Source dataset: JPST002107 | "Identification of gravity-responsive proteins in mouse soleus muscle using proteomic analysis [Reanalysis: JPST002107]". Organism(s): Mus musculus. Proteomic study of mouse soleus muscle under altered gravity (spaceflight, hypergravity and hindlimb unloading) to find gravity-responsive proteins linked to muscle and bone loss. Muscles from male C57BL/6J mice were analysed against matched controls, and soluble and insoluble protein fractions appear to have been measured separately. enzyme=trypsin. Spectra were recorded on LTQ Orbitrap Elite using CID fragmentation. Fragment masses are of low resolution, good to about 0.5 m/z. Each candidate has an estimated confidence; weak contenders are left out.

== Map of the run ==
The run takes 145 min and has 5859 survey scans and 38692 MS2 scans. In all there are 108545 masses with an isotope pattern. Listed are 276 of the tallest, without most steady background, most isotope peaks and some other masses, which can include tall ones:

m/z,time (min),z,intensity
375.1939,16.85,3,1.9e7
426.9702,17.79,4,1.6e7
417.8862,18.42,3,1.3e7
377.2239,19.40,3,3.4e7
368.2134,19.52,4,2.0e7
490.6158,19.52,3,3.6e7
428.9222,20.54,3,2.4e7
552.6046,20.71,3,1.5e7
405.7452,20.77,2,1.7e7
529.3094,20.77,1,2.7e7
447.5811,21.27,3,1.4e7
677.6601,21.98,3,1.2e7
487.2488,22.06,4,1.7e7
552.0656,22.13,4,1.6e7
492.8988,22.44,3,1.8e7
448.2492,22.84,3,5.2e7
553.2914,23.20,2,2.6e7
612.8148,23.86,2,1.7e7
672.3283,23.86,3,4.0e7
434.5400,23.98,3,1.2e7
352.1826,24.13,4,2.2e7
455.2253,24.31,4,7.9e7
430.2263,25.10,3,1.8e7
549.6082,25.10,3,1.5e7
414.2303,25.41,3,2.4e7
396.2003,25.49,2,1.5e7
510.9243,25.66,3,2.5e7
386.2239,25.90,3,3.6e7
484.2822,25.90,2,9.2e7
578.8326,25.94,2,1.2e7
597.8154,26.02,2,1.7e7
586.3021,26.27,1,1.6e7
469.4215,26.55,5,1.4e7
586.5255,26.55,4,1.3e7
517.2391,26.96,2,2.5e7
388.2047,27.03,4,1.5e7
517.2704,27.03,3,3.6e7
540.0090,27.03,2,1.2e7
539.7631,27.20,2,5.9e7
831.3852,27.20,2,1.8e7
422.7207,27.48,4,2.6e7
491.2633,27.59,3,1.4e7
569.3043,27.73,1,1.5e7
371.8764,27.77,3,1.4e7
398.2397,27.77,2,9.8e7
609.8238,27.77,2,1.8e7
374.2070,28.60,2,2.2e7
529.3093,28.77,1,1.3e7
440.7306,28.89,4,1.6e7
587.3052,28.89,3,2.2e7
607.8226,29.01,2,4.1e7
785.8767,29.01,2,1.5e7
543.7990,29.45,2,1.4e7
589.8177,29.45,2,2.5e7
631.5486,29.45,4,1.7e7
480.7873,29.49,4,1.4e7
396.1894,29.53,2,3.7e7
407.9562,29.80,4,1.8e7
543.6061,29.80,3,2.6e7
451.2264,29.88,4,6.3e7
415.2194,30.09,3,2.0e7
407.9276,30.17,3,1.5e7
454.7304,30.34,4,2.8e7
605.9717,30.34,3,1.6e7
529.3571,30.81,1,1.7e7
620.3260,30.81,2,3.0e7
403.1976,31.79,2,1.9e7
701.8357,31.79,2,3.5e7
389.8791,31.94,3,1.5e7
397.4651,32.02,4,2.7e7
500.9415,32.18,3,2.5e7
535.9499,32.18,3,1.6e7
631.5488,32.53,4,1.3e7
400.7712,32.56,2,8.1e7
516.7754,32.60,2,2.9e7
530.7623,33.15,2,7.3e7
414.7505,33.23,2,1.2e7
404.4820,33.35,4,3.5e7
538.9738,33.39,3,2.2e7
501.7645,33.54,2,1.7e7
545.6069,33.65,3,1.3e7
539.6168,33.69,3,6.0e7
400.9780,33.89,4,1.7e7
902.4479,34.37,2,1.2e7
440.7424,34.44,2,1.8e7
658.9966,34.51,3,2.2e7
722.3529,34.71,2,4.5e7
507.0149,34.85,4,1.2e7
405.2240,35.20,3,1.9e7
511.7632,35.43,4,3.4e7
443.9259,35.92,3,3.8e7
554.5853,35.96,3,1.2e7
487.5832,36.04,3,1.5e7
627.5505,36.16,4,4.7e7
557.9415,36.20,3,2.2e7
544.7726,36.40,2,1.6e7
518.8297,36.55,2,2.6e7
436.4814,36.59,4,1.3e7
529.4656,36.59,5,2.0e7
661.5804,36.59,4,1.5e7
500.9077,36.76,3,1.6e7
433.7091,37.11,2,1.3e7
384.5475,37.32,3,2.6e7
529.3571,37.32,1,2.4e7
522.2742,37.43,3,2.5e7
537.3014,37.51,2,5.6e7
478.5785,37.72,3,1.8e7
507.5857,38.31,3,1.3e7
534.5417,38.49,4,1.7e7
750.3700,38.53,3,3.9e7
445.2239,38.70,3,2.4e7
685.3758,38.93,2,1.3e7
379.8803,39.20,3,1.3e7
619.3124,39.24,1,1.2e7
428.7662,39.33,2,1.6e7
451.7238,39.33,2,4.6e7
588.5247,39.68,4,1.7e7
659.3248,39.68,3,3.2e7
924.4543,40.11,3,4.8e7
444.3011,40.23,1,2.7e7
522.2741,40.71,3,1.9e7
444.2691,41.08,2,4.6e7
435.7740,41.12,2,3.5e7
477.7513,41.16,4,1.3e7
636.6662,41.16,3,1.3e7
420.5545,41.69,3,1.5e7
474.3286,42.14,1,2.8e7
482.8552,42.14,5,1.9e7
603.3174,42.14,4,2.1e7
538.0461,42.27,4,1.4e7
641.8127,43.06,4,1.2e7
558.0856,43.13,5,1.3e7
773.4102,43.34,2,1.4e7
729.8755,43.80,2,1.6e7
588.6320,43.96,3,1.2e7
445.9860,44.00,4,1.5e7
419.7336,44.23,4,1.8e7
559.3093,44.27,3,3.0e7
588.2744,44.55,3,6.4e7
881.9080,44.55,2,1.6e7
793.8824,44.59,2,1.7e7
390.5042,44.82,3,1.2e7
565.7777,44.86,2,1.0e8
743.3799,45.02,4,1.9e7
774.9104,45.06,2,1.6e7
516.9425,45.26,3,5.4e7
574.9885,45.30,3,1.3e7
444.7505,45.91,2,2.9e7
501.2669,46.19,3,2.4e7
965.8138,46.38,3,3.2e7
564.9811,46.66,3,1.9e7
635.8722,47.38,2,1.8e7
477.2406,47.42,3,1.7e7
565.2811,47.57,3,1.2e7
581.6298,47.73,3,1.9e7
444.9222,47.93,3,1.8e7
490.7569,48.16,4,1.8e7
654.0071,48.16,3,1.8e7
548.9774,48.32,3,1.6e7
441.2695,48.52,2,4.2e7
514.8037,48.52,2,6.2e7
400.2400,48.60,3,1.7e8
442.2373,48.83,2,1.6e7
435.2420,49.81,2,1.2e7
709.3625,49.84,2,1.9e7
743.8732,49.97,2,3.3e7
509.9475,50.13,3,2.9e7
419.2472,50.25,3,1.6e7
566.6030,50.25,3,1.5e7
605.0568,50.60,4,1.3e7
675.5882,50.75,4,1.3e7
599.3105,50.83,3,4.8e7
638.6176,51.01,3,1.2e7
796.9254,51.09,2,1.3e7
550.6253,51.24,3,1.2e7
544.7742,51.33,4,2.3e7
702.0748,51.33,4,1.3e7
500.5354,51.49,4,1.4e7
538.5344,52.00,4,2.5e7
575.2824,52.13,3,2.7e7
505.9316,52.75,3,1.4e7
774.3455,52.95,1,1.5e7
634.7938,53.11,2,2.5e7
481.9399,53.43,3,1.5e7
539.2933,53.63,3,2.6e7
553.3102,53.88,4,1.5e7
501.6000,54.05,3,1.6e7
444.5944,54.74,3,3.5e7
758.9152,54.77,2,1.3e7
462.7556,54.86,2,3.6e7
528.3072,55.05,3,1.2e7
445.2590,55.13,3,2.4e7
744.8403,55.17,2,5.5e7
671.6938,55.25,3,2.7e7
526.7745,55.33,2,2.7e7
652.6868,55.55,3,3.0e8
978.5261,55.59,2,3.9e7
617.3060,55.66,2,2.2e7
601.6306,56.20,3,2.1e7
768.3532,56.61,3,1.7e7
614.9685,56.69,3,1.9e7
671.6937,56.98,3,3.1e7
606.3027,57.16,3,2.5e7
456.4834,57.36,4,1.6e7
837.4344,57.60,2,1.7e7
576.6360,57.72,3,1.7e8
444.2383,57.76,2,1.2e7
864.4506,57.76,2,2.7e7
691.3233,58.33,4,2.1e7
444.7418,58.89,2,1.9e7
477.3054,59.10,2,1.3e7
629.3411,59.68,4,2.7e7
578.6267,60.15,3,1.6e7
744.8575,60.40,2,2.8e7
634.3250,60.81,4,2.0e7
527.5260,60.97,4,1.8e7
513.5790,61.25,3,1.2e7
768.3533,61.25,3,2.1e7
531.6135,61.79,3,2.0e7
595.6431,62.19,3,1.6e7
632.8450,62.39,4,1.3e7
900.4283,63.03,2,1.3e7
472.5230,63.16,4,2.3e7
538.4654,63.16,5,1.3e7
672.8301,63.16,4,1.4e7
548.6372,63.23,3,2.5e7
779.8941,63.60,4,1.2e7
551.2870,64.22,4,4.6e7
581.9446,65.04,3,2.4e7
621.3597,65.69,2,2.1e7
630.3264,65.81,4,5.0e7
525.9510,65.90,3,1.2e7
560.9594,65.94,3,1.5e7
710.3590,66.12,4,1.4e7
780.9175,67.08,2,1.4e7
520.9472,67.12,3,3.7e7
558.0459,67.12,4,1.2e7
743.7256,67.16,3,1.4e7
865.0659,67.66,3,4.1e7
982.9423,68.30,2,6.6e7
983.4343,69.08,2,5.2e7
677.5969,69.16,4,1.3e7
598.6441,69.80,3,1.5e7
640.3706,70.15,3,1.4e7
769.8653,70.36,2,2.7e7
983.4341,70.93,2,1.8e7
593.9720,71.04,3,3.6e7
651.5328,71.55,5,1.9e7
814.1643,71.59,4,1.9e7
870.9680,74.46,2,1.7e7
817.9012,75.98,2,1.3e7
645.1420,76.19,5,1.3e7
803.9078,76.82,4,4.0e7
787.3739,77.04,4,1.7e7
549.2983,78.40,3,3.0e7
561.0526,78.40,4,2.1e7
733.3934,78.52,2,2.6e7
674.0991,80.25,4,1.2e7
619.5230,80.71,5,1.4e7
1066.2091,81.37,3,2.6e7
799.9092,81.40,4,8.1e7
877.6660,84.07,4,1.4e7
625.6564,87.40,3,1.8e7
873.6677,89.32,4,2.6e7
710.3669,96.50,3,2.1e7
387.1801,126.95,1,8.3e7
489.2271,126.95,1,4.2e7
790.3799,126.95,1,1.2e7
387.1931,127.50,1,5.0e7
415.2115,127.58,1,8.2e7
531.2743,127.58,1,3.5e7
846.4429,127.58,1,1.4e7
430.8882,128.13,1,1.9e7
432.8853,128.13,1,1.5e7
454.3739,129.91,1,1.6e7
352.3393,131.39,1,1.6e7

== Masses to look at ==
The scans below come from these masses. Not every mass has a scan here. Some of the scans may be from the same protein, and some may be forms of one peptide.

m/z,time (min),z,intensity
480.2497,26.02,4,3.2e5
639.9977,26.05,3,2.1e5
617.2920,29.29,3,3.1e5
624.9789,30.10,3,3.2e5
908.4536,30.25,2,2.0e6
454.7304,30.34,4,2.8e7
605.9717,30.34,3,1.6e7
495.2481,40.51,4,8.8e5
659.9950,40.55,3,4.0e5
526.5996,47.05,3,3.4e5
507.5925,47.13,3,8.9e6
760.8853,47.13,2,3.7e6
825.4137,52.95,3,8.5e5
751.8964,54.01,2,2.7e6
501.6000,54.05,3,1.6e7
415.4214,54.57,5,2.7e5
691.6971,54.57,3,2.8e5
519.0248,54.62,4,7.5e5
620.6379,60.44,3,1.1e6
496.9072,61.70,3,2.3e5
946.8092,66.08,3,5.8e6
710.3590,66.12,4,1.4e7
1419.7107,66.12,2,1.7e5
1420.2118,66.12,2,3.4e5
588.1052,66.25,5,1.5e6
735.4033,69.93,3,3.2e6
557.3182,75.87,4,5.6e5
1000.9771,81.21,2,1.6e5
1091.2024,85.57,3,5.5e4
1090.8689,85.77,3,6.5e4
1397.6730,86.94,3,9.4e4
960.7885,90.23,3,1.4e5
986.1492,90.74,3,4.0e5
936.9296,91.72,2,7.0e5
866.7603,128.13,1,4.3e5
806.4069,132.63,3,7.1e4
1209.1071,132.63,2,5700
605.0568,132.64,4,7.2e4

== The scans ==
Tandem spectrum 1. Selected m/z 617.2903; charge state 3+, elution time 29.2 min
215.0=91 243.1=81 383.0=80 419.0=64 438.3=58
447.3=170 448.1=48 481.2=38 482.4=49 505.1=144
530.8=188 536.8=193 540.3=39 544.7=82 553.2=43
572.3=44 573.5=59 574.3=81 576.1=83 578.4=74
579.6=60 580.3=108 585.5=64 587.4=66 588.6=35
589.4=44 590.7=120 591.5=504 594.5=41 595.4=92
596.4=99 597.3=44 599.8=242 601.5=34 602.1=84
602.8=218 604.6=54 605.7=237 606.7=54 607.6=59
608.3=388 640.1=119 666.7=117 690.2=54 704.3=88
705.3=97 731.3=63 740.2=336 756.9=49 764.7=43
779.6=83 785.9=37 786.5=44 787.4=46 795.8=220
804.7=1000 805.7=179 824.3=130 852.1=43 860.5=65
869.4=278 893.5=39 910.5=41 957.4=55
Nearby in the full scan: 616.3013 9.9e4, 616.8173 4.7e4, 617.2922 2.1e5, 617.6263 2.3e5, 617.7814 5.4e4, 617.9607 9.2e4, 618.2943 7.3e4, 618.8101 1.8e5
Putative IDs: {"LEEAEKAADESE(cam)RGMK": "outside chance", "LEEAEKAADESERGM(cam)K": "outside chance", "LEEAEKAADE(cam)SERGMK": "outside chance", "LEEAEKAADESERGMK(cam)": "outside chance"}
The peaks do not settle the modification site.
From: Tropomyosin beta chain (Tpm2, P58774) (or a close relative), if the peptide is right
Annotation for the leading candidate:
804.7,y14++
740.2,y13++
869.4,y15++
536.8,y14+++
447.3,y7++
505.1,y8++
640.1,y11++
215.0,a2
704.3,y12++
576.1,y10++
243.1,b2
587.4,b11++
957.4,b9
572.3,b5
540.3,y9++
893.5,y7

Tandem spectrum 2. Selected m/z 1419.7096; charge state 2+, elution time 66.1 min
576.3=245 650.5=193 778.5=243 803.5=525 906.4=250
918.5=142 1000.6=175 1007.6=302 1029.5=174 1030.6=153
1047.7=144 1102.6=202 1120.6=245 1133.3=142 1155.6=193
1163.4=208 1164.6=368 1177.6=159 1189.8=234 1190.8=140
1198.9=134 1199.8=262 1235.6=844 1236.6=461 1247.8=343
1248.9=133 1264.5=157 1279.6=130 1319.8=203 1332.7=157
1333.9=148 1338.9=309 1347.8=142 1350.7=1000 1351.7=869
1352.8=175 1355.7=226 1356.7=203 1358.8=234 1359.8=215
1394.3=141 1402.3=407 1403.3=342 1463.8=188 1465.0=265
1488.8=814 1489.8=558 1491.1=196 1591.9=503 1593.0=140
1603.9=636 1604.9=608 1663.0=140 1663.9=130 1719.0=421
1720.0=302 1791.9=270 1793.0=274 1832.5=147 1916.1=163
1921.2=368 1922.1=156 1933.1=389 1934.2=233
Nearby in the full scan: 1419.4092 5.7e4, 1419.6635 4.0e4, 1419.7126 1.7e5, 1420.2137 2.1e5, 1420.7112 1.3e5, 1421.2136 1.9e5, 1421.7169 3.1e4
Putative IDs: {"ALQEAHQQTLDDLQAEEDKVNTLTK": "secure"}
From: Myosin-2 (Myh2, G3UW82) (or a close relative)
Annotation:
1350.7,b12
1351.7,b12 isotope
1235.6,b11
1488.8,y13
1603.9,y14
1604.9,y14 isotope
1489.8,y13 isotope
803.5,y7
1591.9,b14
1236.6,b11 isotope
1719.0,y15
1933.1,y17
1247.8,y11
1720.0,y15 isotope
1007.6,b9
1793.0,b16 isotope
1791.9,b16
906.4,b8
1120.6,b10
576.3,y5
778.5,b7
1358.8,y12-NH3
1934.2,y17 isotope
1359.8,y12-NH3 isotope
1102.6,b10-H2O
650.5,b6
1463.8,b13
1029.5,y9-H2O
1332.7,b12-H2O
1333.9,b12-H2O isotope
1047.7,y9
918.5,y8
1593.0,b14 isotope
1663.0,b15
1248.9,y11 isotope
1663.9,b15 isotope

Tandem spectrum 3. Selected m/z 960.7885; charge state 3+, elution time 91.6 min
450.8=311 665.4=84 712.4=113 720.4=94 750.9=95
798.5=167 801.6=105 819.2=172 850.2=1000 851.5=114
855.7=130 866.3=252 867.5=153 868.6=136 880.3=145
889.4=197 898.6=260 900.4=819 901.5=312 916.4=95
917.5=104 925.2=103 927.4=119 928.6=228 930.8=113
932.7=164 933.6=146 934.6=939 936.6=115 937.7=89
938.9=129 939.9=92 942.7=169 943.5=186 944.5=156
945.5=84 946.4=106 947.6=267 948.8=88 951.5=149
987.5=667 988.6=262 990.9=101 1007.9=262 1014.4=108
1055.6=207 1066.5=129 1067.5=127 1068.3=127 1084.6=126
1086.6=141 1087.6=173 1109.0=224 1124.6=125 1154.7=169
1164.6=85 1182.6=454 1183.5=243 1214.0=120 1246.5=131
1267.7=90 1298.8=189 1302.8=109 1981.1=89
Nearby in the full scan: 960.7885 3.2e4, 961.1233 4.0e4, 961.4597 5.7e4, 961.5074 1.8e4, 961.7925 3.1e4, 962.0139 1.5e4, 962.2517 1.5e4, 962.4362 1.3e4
Putative IDs: {"SVTS(ph)PISDFPAPPPYSAVSPPPEAFSR": "favoured", "SVT(ph)SPISDFPAPPPYSAVSPPPEAFSR": "outside chance", "S(ph)VTSPISDFPAPPPYSAVSPPPEAFSR": "outside chance"}
The peaks do not settle the modification site.
From: Synaptopodin-2 (Synpo2, Q91YE8)
Annotation for the leading candidate:
850.2,y16++
900.4,y8
987.5,y9
1182.6,b11
901.5,y8 isotope
450.8,y8++
947.6,b18++
988.6,y9 isotope
1007.9,y19++
898.6,b18-H3PO4++
1183.5,b11 isotope
928.6,p-H3PO4+++
1109.0,y21++
1298.8,y25-H3PO4++
1087.6,b22-H3PO4++
819.2,b15++
1086.6,y10
1084.6,b11-H3PO4
1214.0,y23++
1014.4,b9
801.6,y15++
925.2,y18-H2O++
990.9,b19++ or b20-H3PO4++
916.4,b9-H3PO4
1981.1,b19
1164.6,b11-H2O
665.4,b6

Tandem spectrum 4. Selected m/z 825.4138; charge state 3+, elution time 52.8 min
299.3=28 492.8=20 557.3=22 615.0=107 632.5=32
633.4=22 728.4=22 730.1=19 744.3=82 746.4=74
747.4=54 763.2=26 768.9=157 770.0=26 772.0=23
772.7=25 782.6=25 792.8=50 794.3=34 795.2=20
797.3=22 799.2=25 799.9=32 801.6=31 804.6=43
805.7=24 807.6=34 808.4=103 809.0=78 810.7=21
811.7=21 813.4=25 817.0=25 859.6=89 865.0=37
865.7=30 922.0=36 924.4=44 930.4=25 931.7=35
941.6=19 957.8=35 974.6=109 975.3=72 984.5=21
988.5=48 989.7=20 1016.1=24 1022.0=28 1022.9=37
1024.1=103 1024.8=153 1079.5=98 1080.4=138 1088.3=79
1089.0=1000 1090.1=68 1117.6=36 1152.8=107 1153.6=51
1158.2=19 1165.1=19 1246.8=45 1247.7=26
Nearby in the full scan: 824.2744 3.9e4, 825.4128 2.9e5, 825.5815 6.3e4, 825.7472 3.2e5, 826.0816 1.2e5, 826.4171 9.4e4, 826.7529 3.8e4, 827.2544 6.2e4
Putative IDs: {"(cam)-IKEVTERAEDEEEINAELTAK": "favoured", "IK(cam)EVTERAEDEEEINAELTAK": "outside chance"}
The peaks do not settle the modification site.
From: Myosin-2 (Myh2, G3UW82) (or a close relative)
Annotation for the leading candidate:
768.9,y20+++
974.6,y17++
615.0,b10++ or y11-H2O++
1152.8,y20++
1024.1,y18++
808.4,b13++
1079.5,y19-H2O++
859.6,y8 or y15++
744.3,b12++
746.4,y7
988.5,y9
1246.8,y11
865.0,b14++
922.0,b15++
1117.6,y10
632.5,y6
299.3,b2
1022.0,b17++
1247.7,y11 isotope
728.4,y7-H2O
984.5,b8
989.7,y9 isotope

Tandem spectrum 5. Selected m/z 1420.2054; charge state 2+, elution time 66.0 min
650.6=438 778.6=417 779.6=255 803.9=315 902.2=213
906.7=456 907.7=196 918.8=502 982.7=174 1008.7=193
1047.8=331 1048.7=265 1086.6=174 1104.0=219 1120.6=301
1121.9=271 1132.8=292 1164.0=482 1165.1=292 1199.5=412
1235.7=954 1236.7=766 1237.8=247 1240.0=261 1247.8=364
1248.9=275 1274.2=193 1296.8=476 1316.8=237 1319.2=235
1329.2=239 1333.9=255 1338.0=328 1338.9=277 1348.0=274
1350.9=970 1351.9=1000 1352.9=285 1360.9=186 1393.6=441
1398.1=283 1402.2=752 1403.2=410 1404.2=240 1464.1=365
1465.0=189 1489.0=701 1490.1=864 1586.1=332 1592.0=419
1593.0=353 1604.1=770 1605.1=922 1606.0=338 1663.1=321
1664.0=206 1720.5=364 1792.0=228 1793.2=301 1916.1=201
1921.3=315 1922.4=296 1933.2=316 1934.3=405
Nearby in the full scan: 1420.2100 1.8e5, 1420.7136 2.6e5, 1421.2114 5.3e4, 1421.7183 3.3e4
Putative IDs: {"ALQEAHQQ(deam)TLDDLQAEEDKVNTLTK": "uncertain", "ALQEAHQ(deam)QTLDDLQAEEDKVNTLTK": "outside chance", "ALQEAHQQTLDDLQ(deam)AEEDKVNTLTK": "outside chance", "ALQEAHQQTLDDLQAEEDKVN(deam)TLTK": "outside chance"}
The peaks do not settle the modification site.
From: Myosin-2 (Myh2, G3UW82) (or a close relative)
Annotation for the leading candidate:
1351.9,b12
1605.1,y14 isotope
1604.1,y14
1489.0,y13
918.8,y8
1296.8,b23++
650.6,b6
778.6,b7
1934.3,y17 isotope
1247.8,y11
1047.8,y9
1933.2,y17
803.9,y7
1132.8,b20++
1352.9,b12 isotope
1248.9,y11 isotope
1121.9,b10
1048.7,y9 isotope
779.6,b7 isotope
1333.9,b12-H2O
1916.1,y17-NH3
1008.7,b9

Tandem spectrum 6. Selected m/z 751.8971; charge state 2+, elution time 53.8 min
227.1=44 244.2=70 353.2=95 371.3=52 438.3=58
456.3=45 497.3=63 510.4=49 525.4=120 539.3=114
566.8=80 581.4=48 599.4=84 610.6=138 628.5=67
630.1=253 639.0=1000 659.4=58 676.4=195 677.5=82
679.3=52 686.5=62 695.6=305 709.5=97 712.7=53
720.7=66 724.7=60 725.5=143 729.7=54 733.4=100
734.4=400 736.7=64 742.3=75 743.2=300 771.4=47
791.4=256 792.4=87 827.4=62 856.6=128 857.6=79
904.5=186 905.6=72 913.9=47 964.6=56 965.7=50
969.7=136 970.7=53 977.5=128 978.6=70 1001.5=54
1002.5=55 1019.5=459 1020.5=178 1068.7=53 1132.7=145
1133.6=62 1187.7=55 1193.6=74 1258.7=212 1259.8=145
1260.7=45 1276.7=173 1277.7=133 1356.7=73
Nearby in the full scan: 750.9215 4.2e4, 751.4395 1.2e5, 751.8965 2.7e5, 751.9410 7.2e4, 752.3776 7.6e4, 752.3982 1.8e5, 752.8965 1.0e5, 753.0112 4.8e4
Putative IDs: {"LLGSIDIDHTQYK": "secure"}
From: Myosin-2 (Myh2, G3UW82) (or a close relative)
Annotation:
639.0,y11++
1019.5,y8
695.6,y12++
743.2,p-H2O++
791.4,y6
630.1,y11-H2O++
1258.7,y11-H2O
676.4,y5
904.5,y7
1020.5,y8 isotope
1276.7,y11
1259.8,y11-H2O isotope
1132.7,y9
610.6,y10++
1277.7,y11 isotope
539.3,y4
353.2,b4-H2O
792.4,y6 isotope
599.4,b6
677.5,y5 isotope
566.8,y9++
1193.6,b11
1356.7,b12
905.6,y7 isotope
827.4,b8
1133.6,y9 isotope
438.3,y3
659.4,y5-NH3
964.6,b9
1002.5,y8-NH3
1001.5,y8-H2O
371.3,b4
510.4,y8++
581.4,b6-H2O
456.3,a5

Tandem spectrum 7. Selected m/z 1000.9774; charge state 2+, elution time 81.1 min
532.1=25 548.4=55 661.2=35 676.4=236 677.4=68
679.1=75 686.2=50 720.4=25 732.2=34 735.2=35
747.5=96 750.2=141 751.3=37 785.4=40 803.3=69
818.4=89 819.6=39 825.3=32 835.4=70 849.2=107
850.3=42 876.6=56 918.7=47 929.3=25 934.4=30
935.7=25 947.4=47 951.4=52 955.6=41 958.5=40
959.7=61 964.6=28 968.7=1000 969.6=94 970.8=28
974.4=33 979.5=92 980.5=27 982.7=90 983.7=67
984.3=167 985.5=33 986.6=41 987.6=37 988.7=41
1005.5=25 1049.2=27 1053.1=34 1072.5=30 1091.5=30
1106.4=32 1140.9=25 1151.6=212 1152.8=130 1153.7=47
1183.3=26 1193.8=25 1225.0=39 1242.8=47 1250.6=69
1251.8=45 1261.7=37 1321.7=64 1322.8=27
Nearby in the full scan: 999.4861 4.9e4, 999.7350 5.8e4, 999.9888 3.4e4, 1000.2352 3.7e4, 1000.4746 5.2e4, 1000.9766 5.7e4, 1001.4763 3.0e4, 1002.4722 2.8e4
Putative IDs: {"(carb)-SSDAEM(ox)AVFGEAAPYLRK": "probable"}
From: Myosin-2 (Myh2, G3UW82) (or a close relative)
Annotation:
676.4,y5
1151.6,y10
1152.8,y10 isotope
747.5,y6
979.5,b9-H2O
818.4,y7
1250.6,y11
677.4,y5 isotope
1321.7,y12
1251.8,y11 isotope
986.6,y9-H2O
819.6,y7 isotope
751.3,b7
1322.8,y12 isotope
980.5,b9-H2O isotope

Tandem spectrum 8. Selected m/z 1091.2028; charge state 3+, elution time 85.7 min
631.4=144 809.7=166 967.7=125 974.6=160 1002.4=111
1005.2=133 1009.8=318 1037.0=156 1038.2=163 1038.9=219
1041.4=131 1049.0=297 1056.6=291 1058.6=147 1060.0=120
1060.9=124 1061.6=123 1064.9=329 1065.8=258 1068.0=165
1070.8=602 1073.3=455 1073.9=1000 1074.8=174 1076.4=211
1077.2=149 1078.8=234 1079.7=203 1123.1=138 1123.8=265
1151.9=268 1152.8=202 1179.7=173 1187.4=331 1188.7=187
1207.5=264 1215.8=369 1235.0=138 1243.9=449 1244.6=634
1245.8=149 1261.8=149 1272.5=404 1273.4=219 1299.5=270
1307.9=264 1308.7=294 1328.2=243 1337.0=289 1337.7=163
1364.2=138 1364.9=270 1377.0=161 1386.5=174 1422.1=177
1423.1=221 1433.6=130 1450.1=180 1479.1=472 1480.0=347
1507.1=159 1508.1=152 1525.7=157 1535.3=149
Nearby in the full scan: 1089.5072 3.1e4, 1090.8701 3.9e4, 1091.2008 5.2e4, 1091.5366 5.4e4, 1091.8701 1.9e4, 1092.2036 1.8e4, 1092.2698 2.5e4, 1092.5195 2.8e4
Putative IDs: {"EK(cm)NDLQLQVQAEAEGLADAEERC(cam)DQLIK": "outside chance"}
From: Myosin-2 (Myh2, G3UW82), if the peptide is right
Annotation:
1073.9,y19++
1244.6,y10-NH3
1479.1,y26++
1243.9,y22++
1187.4,y21++
1009.8,y18++
1308.7,b11-NH3
1307.9,y23++
1450.1,b25++
1422.1,y25++
1386.5,b24++
809.7,y14++
1525.7,b13
1245.8,y10-NH3 isotope
631.4,y10++
1123.1,y20++
1364.2,y24++
1041.4,b19++
1061.6,y8

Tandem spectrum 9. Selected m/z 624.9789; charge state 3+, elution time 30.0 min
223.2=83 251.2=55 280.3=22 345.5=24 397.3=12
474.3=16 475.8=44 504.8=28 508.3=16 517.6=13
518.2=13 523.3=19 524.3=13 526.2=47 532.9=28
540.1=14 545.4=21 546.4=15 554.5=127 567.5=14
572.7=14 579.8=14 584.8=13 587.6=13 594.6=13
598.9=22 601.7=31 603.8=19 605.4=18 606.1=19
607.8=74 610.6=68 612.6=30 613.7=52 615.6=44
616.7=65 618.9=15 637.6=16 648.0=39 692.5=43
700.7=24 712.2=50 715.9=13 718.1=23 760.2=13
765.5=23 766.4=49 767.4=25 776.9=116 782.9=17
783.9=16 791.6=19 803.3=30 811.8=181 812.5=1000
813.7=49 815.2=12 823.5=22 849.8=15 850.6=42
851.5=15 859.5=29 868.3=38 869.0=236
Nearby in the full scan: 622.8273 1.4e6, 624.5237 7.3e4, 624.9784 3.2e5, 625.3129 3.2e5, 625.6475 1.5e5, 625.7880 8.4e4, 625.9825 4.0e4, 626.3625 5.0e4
Putative IDs: {"HIAE(cam)EADRKYEEVAR": "outside chance", "HIAEE(cam)ADRKYEEVAR": "outside chance"}
The peaks do not settle the modification site.
From: Tropomyosin alpha-3 chain (Tpm3, P21107), if the peptide is right
Annotation for the leading candidate:
811.8,y13++
554.5,b9++
223.2,a2
251.2,b2
766.4,y6
767.4,y6 isotope
823.5,b7

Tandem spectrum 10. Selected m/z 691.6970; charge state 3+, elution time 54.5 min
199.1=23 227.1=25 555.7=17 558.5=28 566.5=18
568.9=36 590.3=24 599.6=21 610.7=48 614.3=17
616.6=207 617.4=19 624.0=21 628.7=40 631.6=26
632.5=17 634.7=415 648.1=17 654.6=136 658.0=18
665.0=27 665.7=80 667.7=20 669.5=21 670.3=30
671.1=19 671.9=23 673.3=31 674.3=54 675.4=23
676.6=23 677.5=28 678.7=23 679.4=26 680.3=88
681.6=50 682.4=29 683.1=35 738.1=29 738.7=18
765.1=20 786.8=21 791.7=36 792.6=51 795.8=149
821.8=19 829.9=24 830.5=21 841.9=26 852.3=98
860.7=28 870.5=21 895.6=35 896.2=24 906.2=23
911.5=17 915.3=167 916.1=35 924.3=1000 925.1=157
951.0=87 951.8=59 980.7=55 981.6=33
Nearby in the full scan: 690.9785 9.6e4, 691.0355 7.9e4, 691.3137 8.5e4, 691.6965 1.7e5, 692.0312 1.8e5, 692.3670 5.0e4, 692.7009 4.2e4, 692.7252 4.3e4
Compared with scan 6, the neutral mass is about 570.29 Da heavier. Shifted by that mass, divided by the ion's charge: scan 6's y8++ to 795.8 (y13++ here), y9++ to 852.3 (y14++ here), y10++ to 895.6 (y15++ here), y11++ to 924.3 (y16++ here), y12++ to 980.7 (y17++ here).
Putative IDs: {"LLGSIDIDHTQYKFGHTK": "secure"}
From: Myosin-2 (Myh2, G3UW82) (or a close relative)
Annotation:
924.3,y16++
616.6,y16+++
915.3,y16-H2O++ or y16-NH3++
795.8,y13++
852.3,y14++
980.7,y17++
681.6,y11++
895.6,y15++
738.1,y12++
227.1,b2
199.1,a2
624.0,y10++

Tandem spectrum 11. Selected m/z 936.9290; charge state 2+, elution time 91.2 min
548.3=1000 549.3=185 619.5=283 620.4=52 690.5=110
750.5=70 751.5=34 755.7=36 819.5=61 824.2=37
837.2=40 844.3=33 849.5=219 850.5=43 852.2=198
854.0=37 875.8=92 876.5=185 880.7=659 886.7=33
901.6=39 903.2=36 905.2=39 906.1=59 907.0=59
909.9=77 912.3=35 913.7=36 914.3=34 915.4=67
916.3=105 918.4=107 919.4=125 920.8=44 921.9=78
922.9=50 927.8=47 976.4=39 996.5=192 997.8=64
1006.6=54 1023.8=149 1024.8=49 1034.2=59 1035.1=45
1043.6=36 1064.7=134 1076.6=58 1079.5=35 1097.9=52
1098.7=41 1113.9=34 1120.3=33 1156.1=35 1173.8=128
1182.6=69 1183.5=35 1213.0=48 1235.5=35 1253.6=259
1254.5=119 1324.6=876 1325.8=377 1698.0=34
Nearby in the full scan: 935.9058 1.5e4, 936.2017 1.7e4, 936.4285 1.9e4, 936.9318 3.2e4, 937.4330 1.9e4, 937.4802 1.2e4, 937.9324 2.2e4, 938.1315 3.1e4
Putative IDs: {"(carb)-SSDAEM(ox)AVFGEAAPYLR": "uncertain"}
From: Myosin-2 (Myh2, G3UW82) (or a close relative), if the peptide is right
Annotation:
548.3,y4
619.5,y5
549.3,y4 isotope
876.5,y8
1023.8,y9
690.5,y6
819.5,y7
1006.6,y9-NH3
620.4,y5 isotope
1024.8,y9 isotope

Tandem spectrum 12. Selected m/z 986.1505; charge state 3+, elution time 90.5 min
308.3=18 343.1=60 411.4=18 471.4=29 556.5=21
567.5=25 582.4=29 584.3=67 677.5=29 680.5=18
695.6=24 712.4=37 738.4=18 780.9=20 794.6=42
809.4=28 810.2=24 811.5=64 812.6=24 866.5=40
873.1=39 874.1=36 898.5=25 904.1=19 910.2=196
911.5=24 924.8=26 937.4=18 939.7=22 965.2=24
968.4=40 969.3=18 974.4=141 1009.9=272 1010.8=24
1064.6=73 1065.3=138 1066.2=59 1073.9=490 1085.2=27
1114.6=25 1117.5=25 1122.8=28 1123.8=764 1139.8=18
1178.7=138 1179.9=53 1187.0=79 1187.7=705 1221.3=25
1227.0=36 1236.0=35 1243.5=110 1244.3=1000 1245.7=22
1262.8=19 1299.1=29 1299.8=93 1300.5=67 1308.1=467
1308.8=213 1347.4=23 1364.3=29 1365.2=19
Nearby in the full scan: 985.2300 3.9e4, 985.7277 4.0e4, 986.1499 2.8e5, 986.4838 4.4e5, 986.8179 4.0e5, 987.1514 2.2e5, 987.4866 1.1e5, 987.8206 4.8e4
Putative IDs: {"NDLQLQVQAEAEGLADAEERC(cam)DQLIK": "secure"}
From: Myosin-2 (Myh2, G3UW82)
Annotation:
1073.9,y19++
1308.1,y23++
1009.9,y18++
974.4,y17++
1243.5,y22++ or y10-H2O
1187.0,y21++
584.3,b5
811.5,b7
343.1,b3
712.4,b6
1364.3,y24++
471.4,b4
809.4,y14++
812.6,b7 isotope

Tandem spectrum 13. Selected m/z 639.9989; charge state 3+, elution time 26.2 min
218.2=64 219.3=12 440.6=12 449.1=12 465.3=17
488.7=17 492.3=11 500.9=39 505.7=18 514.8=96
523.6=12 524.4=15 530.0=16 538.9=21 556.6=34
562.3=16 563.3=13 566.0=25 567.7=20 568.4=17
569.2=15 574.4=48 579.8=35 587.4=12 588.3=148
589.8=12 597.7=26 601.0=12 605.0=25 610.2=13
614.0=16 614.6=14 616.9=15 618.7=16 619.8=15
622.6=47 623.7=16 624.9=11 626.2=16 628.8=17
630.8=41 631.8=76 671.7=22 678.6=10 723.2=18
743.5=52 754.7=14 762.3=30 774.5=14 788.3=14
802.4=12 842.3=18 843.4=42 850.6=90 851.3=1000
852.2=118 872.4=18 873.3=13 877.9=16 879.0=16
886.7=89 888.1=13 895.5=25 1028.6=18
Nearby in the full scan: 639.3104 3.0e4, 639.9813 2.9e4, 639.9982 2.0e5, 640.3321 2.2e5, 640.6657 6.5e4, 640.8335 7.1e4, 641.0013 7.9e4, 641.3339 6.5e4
Putative IDs: {"SEKERIEAQNRPFDAK": "secure"}
From: Myosin-2 (Myh2, G3UW82)
Annotation:
851.3,b14++
588.3,y10++
514.8,y9-H2O++
886.7,b15++
218.2,y2
743.5,b6
671.7,b11++

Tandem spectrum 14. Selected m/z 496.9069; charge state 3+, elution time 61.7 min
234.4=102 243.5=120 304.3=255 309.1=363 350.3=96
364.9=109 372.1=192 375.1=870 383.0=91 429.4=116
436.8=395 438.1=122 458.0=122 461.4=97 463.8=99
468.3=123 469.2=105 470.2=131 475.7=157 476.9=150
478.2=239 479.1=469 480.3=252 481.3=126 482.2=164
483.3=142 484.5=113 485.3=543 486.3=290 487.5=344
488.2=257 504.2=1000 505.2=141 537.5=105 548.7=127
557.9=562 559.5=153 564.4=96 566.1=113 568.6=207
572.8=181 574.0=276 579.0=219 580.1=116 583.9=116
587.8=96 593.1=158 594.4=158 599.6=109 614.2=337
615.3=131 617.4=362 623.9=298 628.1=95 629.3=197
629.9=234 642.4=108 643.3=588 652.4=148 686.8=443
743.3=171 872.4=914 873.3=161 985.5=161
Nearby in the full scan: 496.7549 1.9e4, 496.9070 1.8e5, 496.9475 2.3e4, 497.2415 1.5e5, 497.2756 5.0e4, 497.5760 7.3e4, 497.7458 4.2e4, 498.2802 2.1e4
Putative IDs: {"IEELEEEIEAER": "uncertain", "IEELEEELEAER": "uncertain"}
These differ only by I and L, which have the same mass.
From: Myosin-2 (Myh2, G3UW82) (or a close relative)
Annotation for the leading candidate:
504.2,y4
872.4,b7
375.1,y3
557.9,b9++
485.3,b4
436.8,b7++
309.1,y5++
617.4,y5
614.2,b5
623.9,y10++
304.3,y2
372.1,b3 or b6++
743.3,b6
985.5,b8
873.3,b7 isotope
559.5,y9++
505.2,y4 isotope
615.3,b5 isotope
548.7,b9-H2O++
438.1,y7++

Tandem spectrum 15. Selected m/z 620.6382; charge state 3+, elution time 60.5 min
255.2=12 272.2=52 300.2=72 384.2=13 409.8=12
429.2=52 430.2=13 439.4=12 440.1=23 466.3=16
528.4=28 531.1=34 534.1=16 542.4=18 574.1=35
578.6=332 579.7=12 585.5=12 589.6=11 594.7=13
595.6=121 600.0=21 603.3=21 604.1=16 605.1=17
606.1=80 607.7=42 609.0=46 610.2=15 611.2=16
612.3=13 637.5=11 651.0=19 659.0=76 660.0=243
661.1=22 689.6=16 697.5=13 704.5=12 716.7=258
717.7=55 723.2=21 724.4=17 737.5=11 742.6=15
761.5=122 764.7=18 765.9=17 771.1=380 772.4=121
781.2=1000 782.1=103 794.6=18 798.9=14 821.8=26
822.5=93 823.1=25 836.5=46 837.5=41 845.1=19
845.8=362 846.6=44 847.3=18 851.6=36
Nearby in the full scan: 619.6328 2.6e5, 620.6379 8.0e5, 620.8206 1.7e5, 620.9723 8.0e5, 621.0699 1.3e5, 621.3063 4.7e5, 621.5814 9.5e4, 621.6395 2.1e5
Putative IDs: {"(cam)-IEELEEEIEAERASR": "favoured", "IE(cam)ELEEEIEAERASR": "outside chance"}
The peaks do not settle the modification site.
From: Myosin-2 (Myh2, G3UW82) (or a close relative)
Annotation for the leading candidate:
781.2,y13++
845.8,y14++
716.7,y12++
660.0,y11++
595.6,y10++
300.2,b2
272.2,a2
429.2,b3
531.1,y9++
430.2,b3 isotope

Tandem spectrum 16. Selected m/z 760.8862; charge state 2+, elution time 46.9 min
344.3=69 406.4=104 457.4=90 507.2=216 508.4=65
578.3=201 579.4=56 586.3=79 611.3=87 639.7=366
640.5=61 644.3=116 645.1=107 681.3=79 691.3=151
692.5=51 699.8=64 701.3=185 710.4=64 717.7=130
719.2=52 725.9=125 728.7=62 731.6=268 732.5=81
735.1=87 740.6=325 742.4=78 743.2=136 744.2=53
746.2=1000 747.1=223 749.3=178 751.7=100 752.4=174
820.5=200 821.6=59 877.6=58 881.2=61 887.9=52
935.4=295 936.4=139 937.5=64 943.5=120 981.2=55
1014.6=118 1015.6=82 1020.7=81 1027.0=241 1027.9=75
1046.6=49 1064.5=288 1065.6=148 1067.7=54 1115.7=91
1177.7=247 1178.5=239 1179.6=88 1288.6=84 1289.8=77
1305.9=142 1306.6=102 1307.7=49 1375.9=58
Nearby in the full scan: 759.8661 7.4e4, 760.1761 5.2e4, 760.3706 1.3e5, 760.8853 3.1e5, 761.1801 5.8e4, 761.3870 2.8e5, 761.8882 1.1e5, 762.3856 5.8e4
Putative IDs: {"SKQLEDELATMQK": "secure"}
From: Tropomyosin alpha-3 chain (Tpm3, P21107)
Annotation:
935.4,y8
1064.5,y9
507.2,y4
578.3,y5
820.5,y7
701.3,b6
691.3,y6
1065.6,y9 isotope
936.4,y8 isotope
943.5,b8
1014.6,b9
406.4,y3
751.7,p-H2O++
1115.7,b10
1288.6,y11-NH3
1015.6,b9 isotope
586.3,b5
344.3,b3
508.4,y4 isotope
821.6,y7 isotope
579.4,y5 isotope
1046.6,y9-H2O

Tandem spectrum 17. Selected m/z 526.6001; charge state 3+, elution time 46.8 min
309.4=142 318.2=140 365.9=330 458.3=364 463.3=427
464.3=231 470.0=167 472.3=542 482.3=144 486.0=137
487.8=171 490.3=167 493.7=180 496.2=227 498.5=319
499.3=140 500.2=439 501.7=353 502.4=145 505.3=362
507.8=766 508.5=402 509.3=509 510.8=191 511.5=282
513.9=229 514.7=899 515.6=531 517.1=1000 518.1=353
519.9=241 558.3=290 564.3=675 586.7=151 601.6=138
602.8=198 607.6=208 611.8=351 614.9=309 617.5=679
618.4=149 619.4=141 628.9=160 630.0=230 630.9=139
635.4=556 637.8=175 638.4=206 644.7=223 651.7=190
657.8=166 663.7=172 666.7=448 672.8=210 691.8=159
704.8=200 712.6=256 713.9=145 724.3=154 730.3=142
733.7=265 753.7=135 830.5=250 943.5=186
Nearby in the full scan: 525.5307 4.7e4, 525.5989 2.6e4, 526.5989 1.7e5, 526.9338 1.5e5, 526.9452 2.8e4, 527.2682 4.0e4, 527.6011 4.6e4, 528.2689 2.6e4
Against scan 16, this peptide measures about 57.02 Da heavier. The peaks in common include scan 16's b8. Moved by the same mass: that scan's y3 to 463.3, y4 to 564.3, y5 to 635.4.
Putative IDs: {"SKQLEDELATM(cam)QK": "favoured", "SKQLEDELATMQK(cam)": "outside chance"}
The peaks do not settle the modification site.
From: Tropomyosin alpha-3 chain (Tpm3, P21107), if the peptide is right
Annotation for the leading candidate:
507.8,b9++
564.3,y4
635.4,y5
472.3,b8++
463.3,y3
558.3,b10++ or a5
830.5,b7
943.5,b8

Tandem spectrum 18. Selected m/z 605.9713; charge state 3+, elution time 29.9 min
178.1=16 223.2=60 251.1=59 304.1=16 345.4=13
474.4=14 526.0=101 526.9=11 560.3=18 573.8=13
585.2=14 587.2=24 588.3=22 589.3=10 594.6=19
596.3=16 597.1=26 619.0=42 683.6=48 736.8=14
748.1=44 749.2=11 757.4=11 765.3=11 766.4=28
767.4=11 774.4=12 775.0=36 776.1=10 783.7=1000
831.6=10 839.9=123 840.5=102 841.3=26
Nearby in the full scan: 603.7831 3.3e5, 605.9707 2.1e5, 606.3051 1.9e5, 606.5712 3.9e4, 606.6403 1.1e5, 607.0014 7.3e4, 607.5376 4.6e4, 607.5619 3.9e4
Putative IDs: {"HIAEEADRKYEEVAR": "secure"}
From: Tropomyosin alpha-3 chain (Tpm3, P21107)
Annotation:
783.7,y13++
839.9,y14++
526.0,y8++ or b9++
223.2,a2
251.1,b2
683.6,y11++
748.1,y12++
619.0,y10++

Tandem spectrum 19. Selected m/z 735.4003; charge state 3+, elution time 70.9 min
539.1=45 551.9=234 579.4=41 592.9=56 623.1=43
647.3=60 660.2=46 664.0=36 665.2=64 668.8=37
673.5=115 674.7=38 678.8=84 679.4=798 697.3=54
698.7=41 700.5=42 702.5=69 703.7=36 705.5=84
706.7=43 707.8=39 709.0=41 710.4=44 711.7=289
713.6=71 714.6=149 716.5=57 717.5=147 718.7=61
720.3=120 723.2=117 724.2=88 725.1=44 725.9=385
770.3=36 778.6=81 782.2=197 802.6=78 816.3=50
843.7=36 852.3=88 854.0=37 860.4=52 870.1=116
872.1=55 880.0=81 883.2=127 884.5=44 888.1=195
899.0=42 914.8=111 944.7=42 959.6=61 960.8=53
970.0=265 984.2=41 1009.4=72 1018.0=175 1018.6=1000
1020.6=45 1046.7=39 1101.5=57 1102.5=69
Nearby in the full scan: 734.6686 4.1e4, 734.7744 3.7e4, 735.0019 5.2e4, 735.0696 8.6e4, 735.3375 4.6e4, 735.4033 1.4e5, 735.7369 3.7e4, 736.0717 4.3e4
Putative IDs: not identified

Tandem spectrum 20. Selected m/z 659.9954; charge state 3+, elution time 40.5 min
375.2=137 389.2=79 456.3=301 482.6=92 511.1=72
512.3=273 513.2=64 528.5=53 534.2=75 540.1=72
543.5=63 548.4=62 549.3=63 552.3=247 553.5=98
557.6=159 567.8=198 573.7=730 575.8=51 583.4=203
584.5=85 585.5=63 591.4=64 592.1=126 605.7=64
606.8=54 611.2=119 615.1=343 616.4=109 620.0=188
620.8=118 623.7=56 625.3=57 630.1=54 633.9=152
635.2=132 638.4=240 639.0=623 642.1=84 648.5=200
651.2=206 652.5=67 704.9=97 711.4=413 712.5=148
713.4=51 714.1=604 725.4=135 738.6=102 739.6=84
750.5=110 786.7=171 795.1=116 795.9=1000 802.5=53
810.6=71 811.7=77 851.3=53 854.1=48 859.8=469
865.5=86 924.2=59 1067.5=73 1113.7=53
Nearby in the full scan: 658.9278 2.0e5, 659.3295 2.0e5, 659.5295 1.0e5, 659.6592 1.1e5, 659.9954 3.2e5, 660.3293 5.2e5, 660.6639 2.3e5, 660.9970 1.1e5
Putative IDs: {"MEKYVVDSDTVQAHTVR": "secure"}
From: Synaptopodin-2 (Synpo2, Q91YE8)
Annotation:
795.9,y14++
573.7,y15+++
714.1,y13++
859.8,y15++
711.4,y6
615.1,y11++
456.3,y8++
512.3,y4
552.3,b4
651.2,b5
583.4,y5
557.6,y10++
712.5,y6 isotope
375.2,y3
750.5,b6
616.4,y16+++
553.5,b4 isotope
704.9,y13-H2O++
865.5,b7
584.5,y5 isotope
389.2,b3
1067.5,b9
810.6,y7
513.2,y4 isotope
924.2,y16++
625.3,b11-H2O++
1113.7,y10
802.5,b14++
575.8,b10-H2O++

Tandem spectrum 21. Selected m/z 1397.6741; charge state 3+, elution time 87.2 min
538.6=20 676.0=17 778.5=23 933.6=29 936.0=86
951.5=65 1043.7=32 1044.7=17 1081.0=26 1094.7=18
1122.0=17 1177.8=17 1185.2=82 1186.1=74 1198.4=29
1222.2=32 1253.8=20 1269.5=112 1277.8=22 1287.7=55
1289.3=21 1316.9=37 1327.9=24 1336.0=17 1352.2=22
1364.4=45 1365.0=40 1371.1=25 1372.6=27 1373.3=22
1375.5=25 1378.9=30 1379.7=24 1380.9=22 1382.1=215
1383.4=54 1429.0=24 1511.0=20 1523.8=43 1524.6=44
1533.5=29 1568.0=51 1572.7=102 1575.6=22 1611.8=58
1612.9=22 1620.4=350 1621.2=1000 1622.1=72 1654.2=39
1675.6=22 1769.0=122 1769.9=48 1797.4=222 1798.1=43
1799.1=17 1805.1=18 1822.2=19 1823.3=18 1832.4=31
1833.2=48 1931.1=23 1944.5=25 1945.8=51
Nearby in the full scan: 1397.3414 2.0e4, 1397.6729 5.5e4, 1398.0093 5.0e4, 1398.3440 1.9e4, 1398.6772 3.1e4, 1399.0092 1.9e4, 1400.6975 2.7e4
Putative IDs: {"GVSSPVAGPAQPPPWPQPAPWSQ(deam)PAFYDSSEQIASRDER": "uncertain", "GVSSPVAGPAQPPPWPQ(deam)PAPWSQPAFYDSSEQIASRDER": "outside chance", "GVSSPVAGPAQPPPWPQPAPWSQPAFYDSSEQ(deam)IASRDER": "outside chance"}
The peaks do not settle the modification site.
From: Synaptopodin-2 (Synpo2, Q91YE8), if the peptide is right
Annotation for the leading candidate:
1621.2,y28++
1797.4,y32++
1382.1,y24++
1769.0,y31++
1269.5,y22++
1572.7,y27++
936.0,y16++
1185.2,y20++
951.5,b11
1611.8,y28-H2O++
1287.7,y35+++
1833.2,y33++
1523.8,y26++
1378.9,y38+++
933.6,b11-H2O
1081.0,y28+++
1944.5,b37++
1931.1,y35++
778.5,y13++

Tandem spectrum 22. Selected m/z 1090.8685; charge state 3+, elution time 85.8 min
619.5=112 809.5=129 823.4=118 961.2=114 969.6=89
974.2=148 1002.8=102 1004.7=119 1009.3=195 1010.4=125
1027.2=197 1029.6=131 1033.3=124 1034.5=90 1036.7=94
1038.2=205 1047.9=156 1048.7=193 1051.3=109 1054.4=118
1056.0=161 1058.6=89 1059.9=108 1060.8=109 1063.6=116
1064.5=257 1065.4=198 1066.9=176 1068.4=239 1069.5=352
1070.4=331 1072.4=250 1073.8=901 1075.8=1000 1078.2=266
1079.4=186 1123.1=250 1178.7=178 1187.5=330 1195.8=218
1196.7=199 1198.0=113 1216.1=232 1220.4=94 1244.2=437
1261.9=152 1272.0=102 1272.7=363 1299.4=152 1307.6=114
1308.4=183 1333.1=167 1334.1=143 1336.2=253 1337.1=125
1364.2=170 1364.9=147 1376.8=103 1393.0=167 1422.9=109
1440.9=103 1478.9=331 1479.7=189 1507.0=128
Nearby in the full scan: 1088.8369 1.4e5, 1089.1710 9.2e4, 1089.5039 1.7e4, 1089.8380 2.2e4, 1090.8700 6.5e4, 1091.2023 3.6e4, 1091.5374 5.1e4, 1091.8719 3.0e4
Putative IDs: {"EKNDLQLQVQAE(cam)AEGLADAEERC(cam)DQLIK": "outside chance", "EKNDLQLQVQAEAE(cam)GLADAEERC(cam)DQLIK": "outside chance"}
The peaks do not settle the modification site.
From: Myosin-2 (Myh2, G3UW82), if the peptide is right
Annotation for the leading candidate:
1336.2,y23++
1068.4,b9
1038.2,y18++
1393.0,y24++
809.5,y14++
823.4,b7-H2O
1376.8,y11 or b24-H2O++
1272.0,y22++
1002.8,y17++
969.6,b8

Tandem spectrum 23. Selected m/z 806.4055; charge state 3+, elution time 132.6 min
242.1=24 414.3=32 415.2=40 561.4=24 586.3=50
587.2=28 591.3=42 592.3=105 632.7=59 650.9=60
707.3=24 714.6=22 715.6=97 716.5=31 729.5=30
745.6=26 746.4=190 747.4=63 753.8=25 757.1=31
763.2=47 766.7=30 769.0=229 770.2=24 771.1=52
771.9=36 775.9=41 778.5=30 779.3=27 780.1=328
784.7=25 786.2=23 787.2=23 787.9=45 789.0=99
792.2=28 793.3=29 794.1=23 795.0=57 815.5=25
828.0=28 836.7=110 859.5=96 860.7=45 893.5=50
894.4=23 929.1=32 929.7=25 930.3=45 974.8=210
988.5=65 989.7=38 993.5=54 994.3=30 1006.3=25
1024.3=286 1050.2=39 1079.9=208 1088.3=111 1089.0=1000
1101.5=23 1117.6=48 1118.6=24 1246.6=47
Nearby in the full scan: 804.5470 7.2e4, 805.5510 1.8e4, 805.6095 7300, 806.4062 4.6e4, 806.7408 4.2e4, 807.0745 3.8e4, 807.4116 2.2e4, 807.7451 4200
Putative IDs: {"IKEVTERAEDEEEINAELTAK": "secure"}
From: Myosin-2 (Myh2, G3UW82) (or a close relative)
Annotation:
780.1,b13++
1024.3,y18++
769.0,y20+++
974.8,y17++
1079.9,y19-NH3++ or y19-H2O++
746.4,y7
1088.3,y19++
836.7,b14++
715.6,b12++
859.5,y8
988.5,y9
747.4,y7 isotope
650.9,b11++
993.5,b17++
893.5,b15++
586.3,b10++
1117.6,y10
1246.6,y11
860.7,y8 isotope
1050.2,b18++
989.7,y9 isotope
414.3,y4-H2O
929.1,b16++
1118.6,y10 isotope
242.1,b2
561.4,y5

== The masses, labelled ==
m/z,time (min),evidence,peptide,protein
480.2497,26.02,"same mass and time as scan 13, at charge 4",SEKERIEAQNRPFDAK,Myh2
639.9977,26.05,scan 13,SEKERIEAQNRPFDAK,Myh2
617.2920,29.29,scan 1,LEEAEKAADESE(cam)RGMK (only a guess),"Tpm2 (or a close relative), if the peptide is right"
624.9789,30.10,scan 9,HIAE(cam)EADRKYEEVAR (only a guess),"Tpm3, if the peptide is right"
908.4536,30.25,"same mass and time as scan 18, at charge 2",HIAEEADRKYEEVAR,Tpm3
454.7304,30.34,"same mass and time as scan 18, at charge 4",HIAEEADRKYEEVAR,Tpm3
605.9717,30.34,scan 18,HIAEEADRKYEEVAR,Tpm3
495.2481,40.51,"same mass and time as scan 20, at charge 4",MEKYVVDSDTVQAHTVR,Synpo2
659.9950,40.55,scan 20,MEKYVVDSDTVQAHTVR,Synpo2
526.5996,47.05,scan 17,SKQLEDELATM(cam)QK (uncertain),"Tpm3, if the peptide is right"
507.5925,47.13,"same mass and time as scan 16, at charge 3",SKQLEDELATMQK,Tpm3
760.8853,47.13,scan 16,SKQLEDELATMQK,Tpm3
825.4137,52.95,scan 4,(cam)-IKEVTERAEDEEEINAELTAK (site uncertain),Myh2 (or a close relative)
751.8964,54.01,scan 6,LLGSIDIDHTQYK,Myh2 (or a close relative)
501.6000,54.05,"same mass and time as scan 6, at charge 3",LLGSIDIDHTQYK,Myh2 (or a close relative)
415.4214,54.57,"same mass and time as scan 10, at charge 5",LLGSIDIDHTQYKFGHTK,Myh2 (or a close relative)
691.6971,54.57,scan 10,LLGSIDIDHTQYKFGHTK,Myh2 (or a close relative)
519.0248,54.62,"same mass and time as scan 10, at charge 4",LLGSIDIDHTQYKFGHTK,Myh2 (or a close relative)
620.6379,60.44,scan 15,(cam)-IEELEEEIEAERASR (site uncertain),Myh2 (or a close relative)
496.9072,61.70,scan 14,IEELEEEIEAER (I or L uncertain),Myh2 (or a close relative)
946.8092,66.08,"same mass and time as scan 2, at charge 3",ALQEAHQQTLDDLQAEEDKVNTLTK,Myh2 (or a close relative)
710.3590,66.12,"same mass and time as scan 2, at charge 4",ALQEAHQQTLDDLQAEEDKVNTLTK,Myh2 (or a close relative)
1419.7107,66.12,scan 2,ALQEAHQQTLDDLQAEEDKVNTLTK,Myh2 (or a close relative)
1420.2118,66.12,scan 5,ALQEAHQQ(deam)TLDDLQAEEDKVNTLTK (site uncertain),Myh2 (or a close relative)
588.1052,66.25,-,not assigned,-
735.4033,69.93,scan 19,not assigned,-
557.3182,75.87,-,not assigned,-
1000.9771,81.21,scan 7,(carb)-SSDAEM(ox)AVFGEAAPYLRK,Myh2 (or a close relative)
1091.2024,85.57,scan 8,EK(cm)NDLQLQVQAEAEGLADAEERC(cam)DQLIK (only a guess),"Myh2, if the peptide is right"
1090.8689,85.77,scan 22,EKNDLQLQVQAE(cam)AEGLADAEERC(cam)DQLIK (only a guess),"Myh2, if the peptide is right"
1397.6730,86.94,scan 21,GVSSPVAGPAQPPPWPQPAPWSQ(deam)PAFYDSSEQIASRDER (only a guess),"Synpo2, if the peptide is right"
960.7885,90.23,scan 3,SVTS(ph)PISDFPAPPPYSAVSPPPEAFSR (site uncertain),Synpo2
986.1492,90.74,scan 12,NDLQLQVQAEAEGLADAEERC(cam)DQLIK,Myh2
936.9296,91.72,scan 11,(carb)-SSDAEM(ox)AVFGEAAPYLR (only a guess),"Myh2 (or a close relative), if the peptide is right"
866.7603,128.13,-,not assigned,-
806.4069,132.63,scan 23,IKEVTERAEDEEEINAELTAK,Myh2 (or a close relative)
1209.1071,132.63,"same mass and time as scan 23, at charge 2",IKEVTERAEDEEEINAELTAK,Myh2 (or a close relative)
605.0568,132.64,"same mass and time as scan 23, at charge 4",IKEVTERAEDEEEINAELTAK,Myh2 (or a close relative)

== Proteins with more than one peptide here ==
- Scans 2, 4, 5, 6, 7, 10, 12, 13, 14, 15 and 23: 9 peptides of Myosin-2 (Myh2, G3UW82). These scans cover residues 2-35, 752-769, 892-917, 926-946, 1005-1029 and 1122-1136 of its 1942 residues. 7 of the peptides could also come from a close relative. Scans 8, 11 and 22 may belong here too.
- Scans 3 and 20: 2 peptides of Synaptopodin-2 (Synpo2, Q91YE8). These scans cover residues 600-626 and 876-892 of its 1087 residues. Scan 21 may belong here too.
- Scans 16 and 18: 2 peptides of Tropomyosin alpha-3 chain (Tpm3, P21107). These scans cover residues 37-49 and 154-168 of its 285 residues. Scans 9 and 17 may belong here too.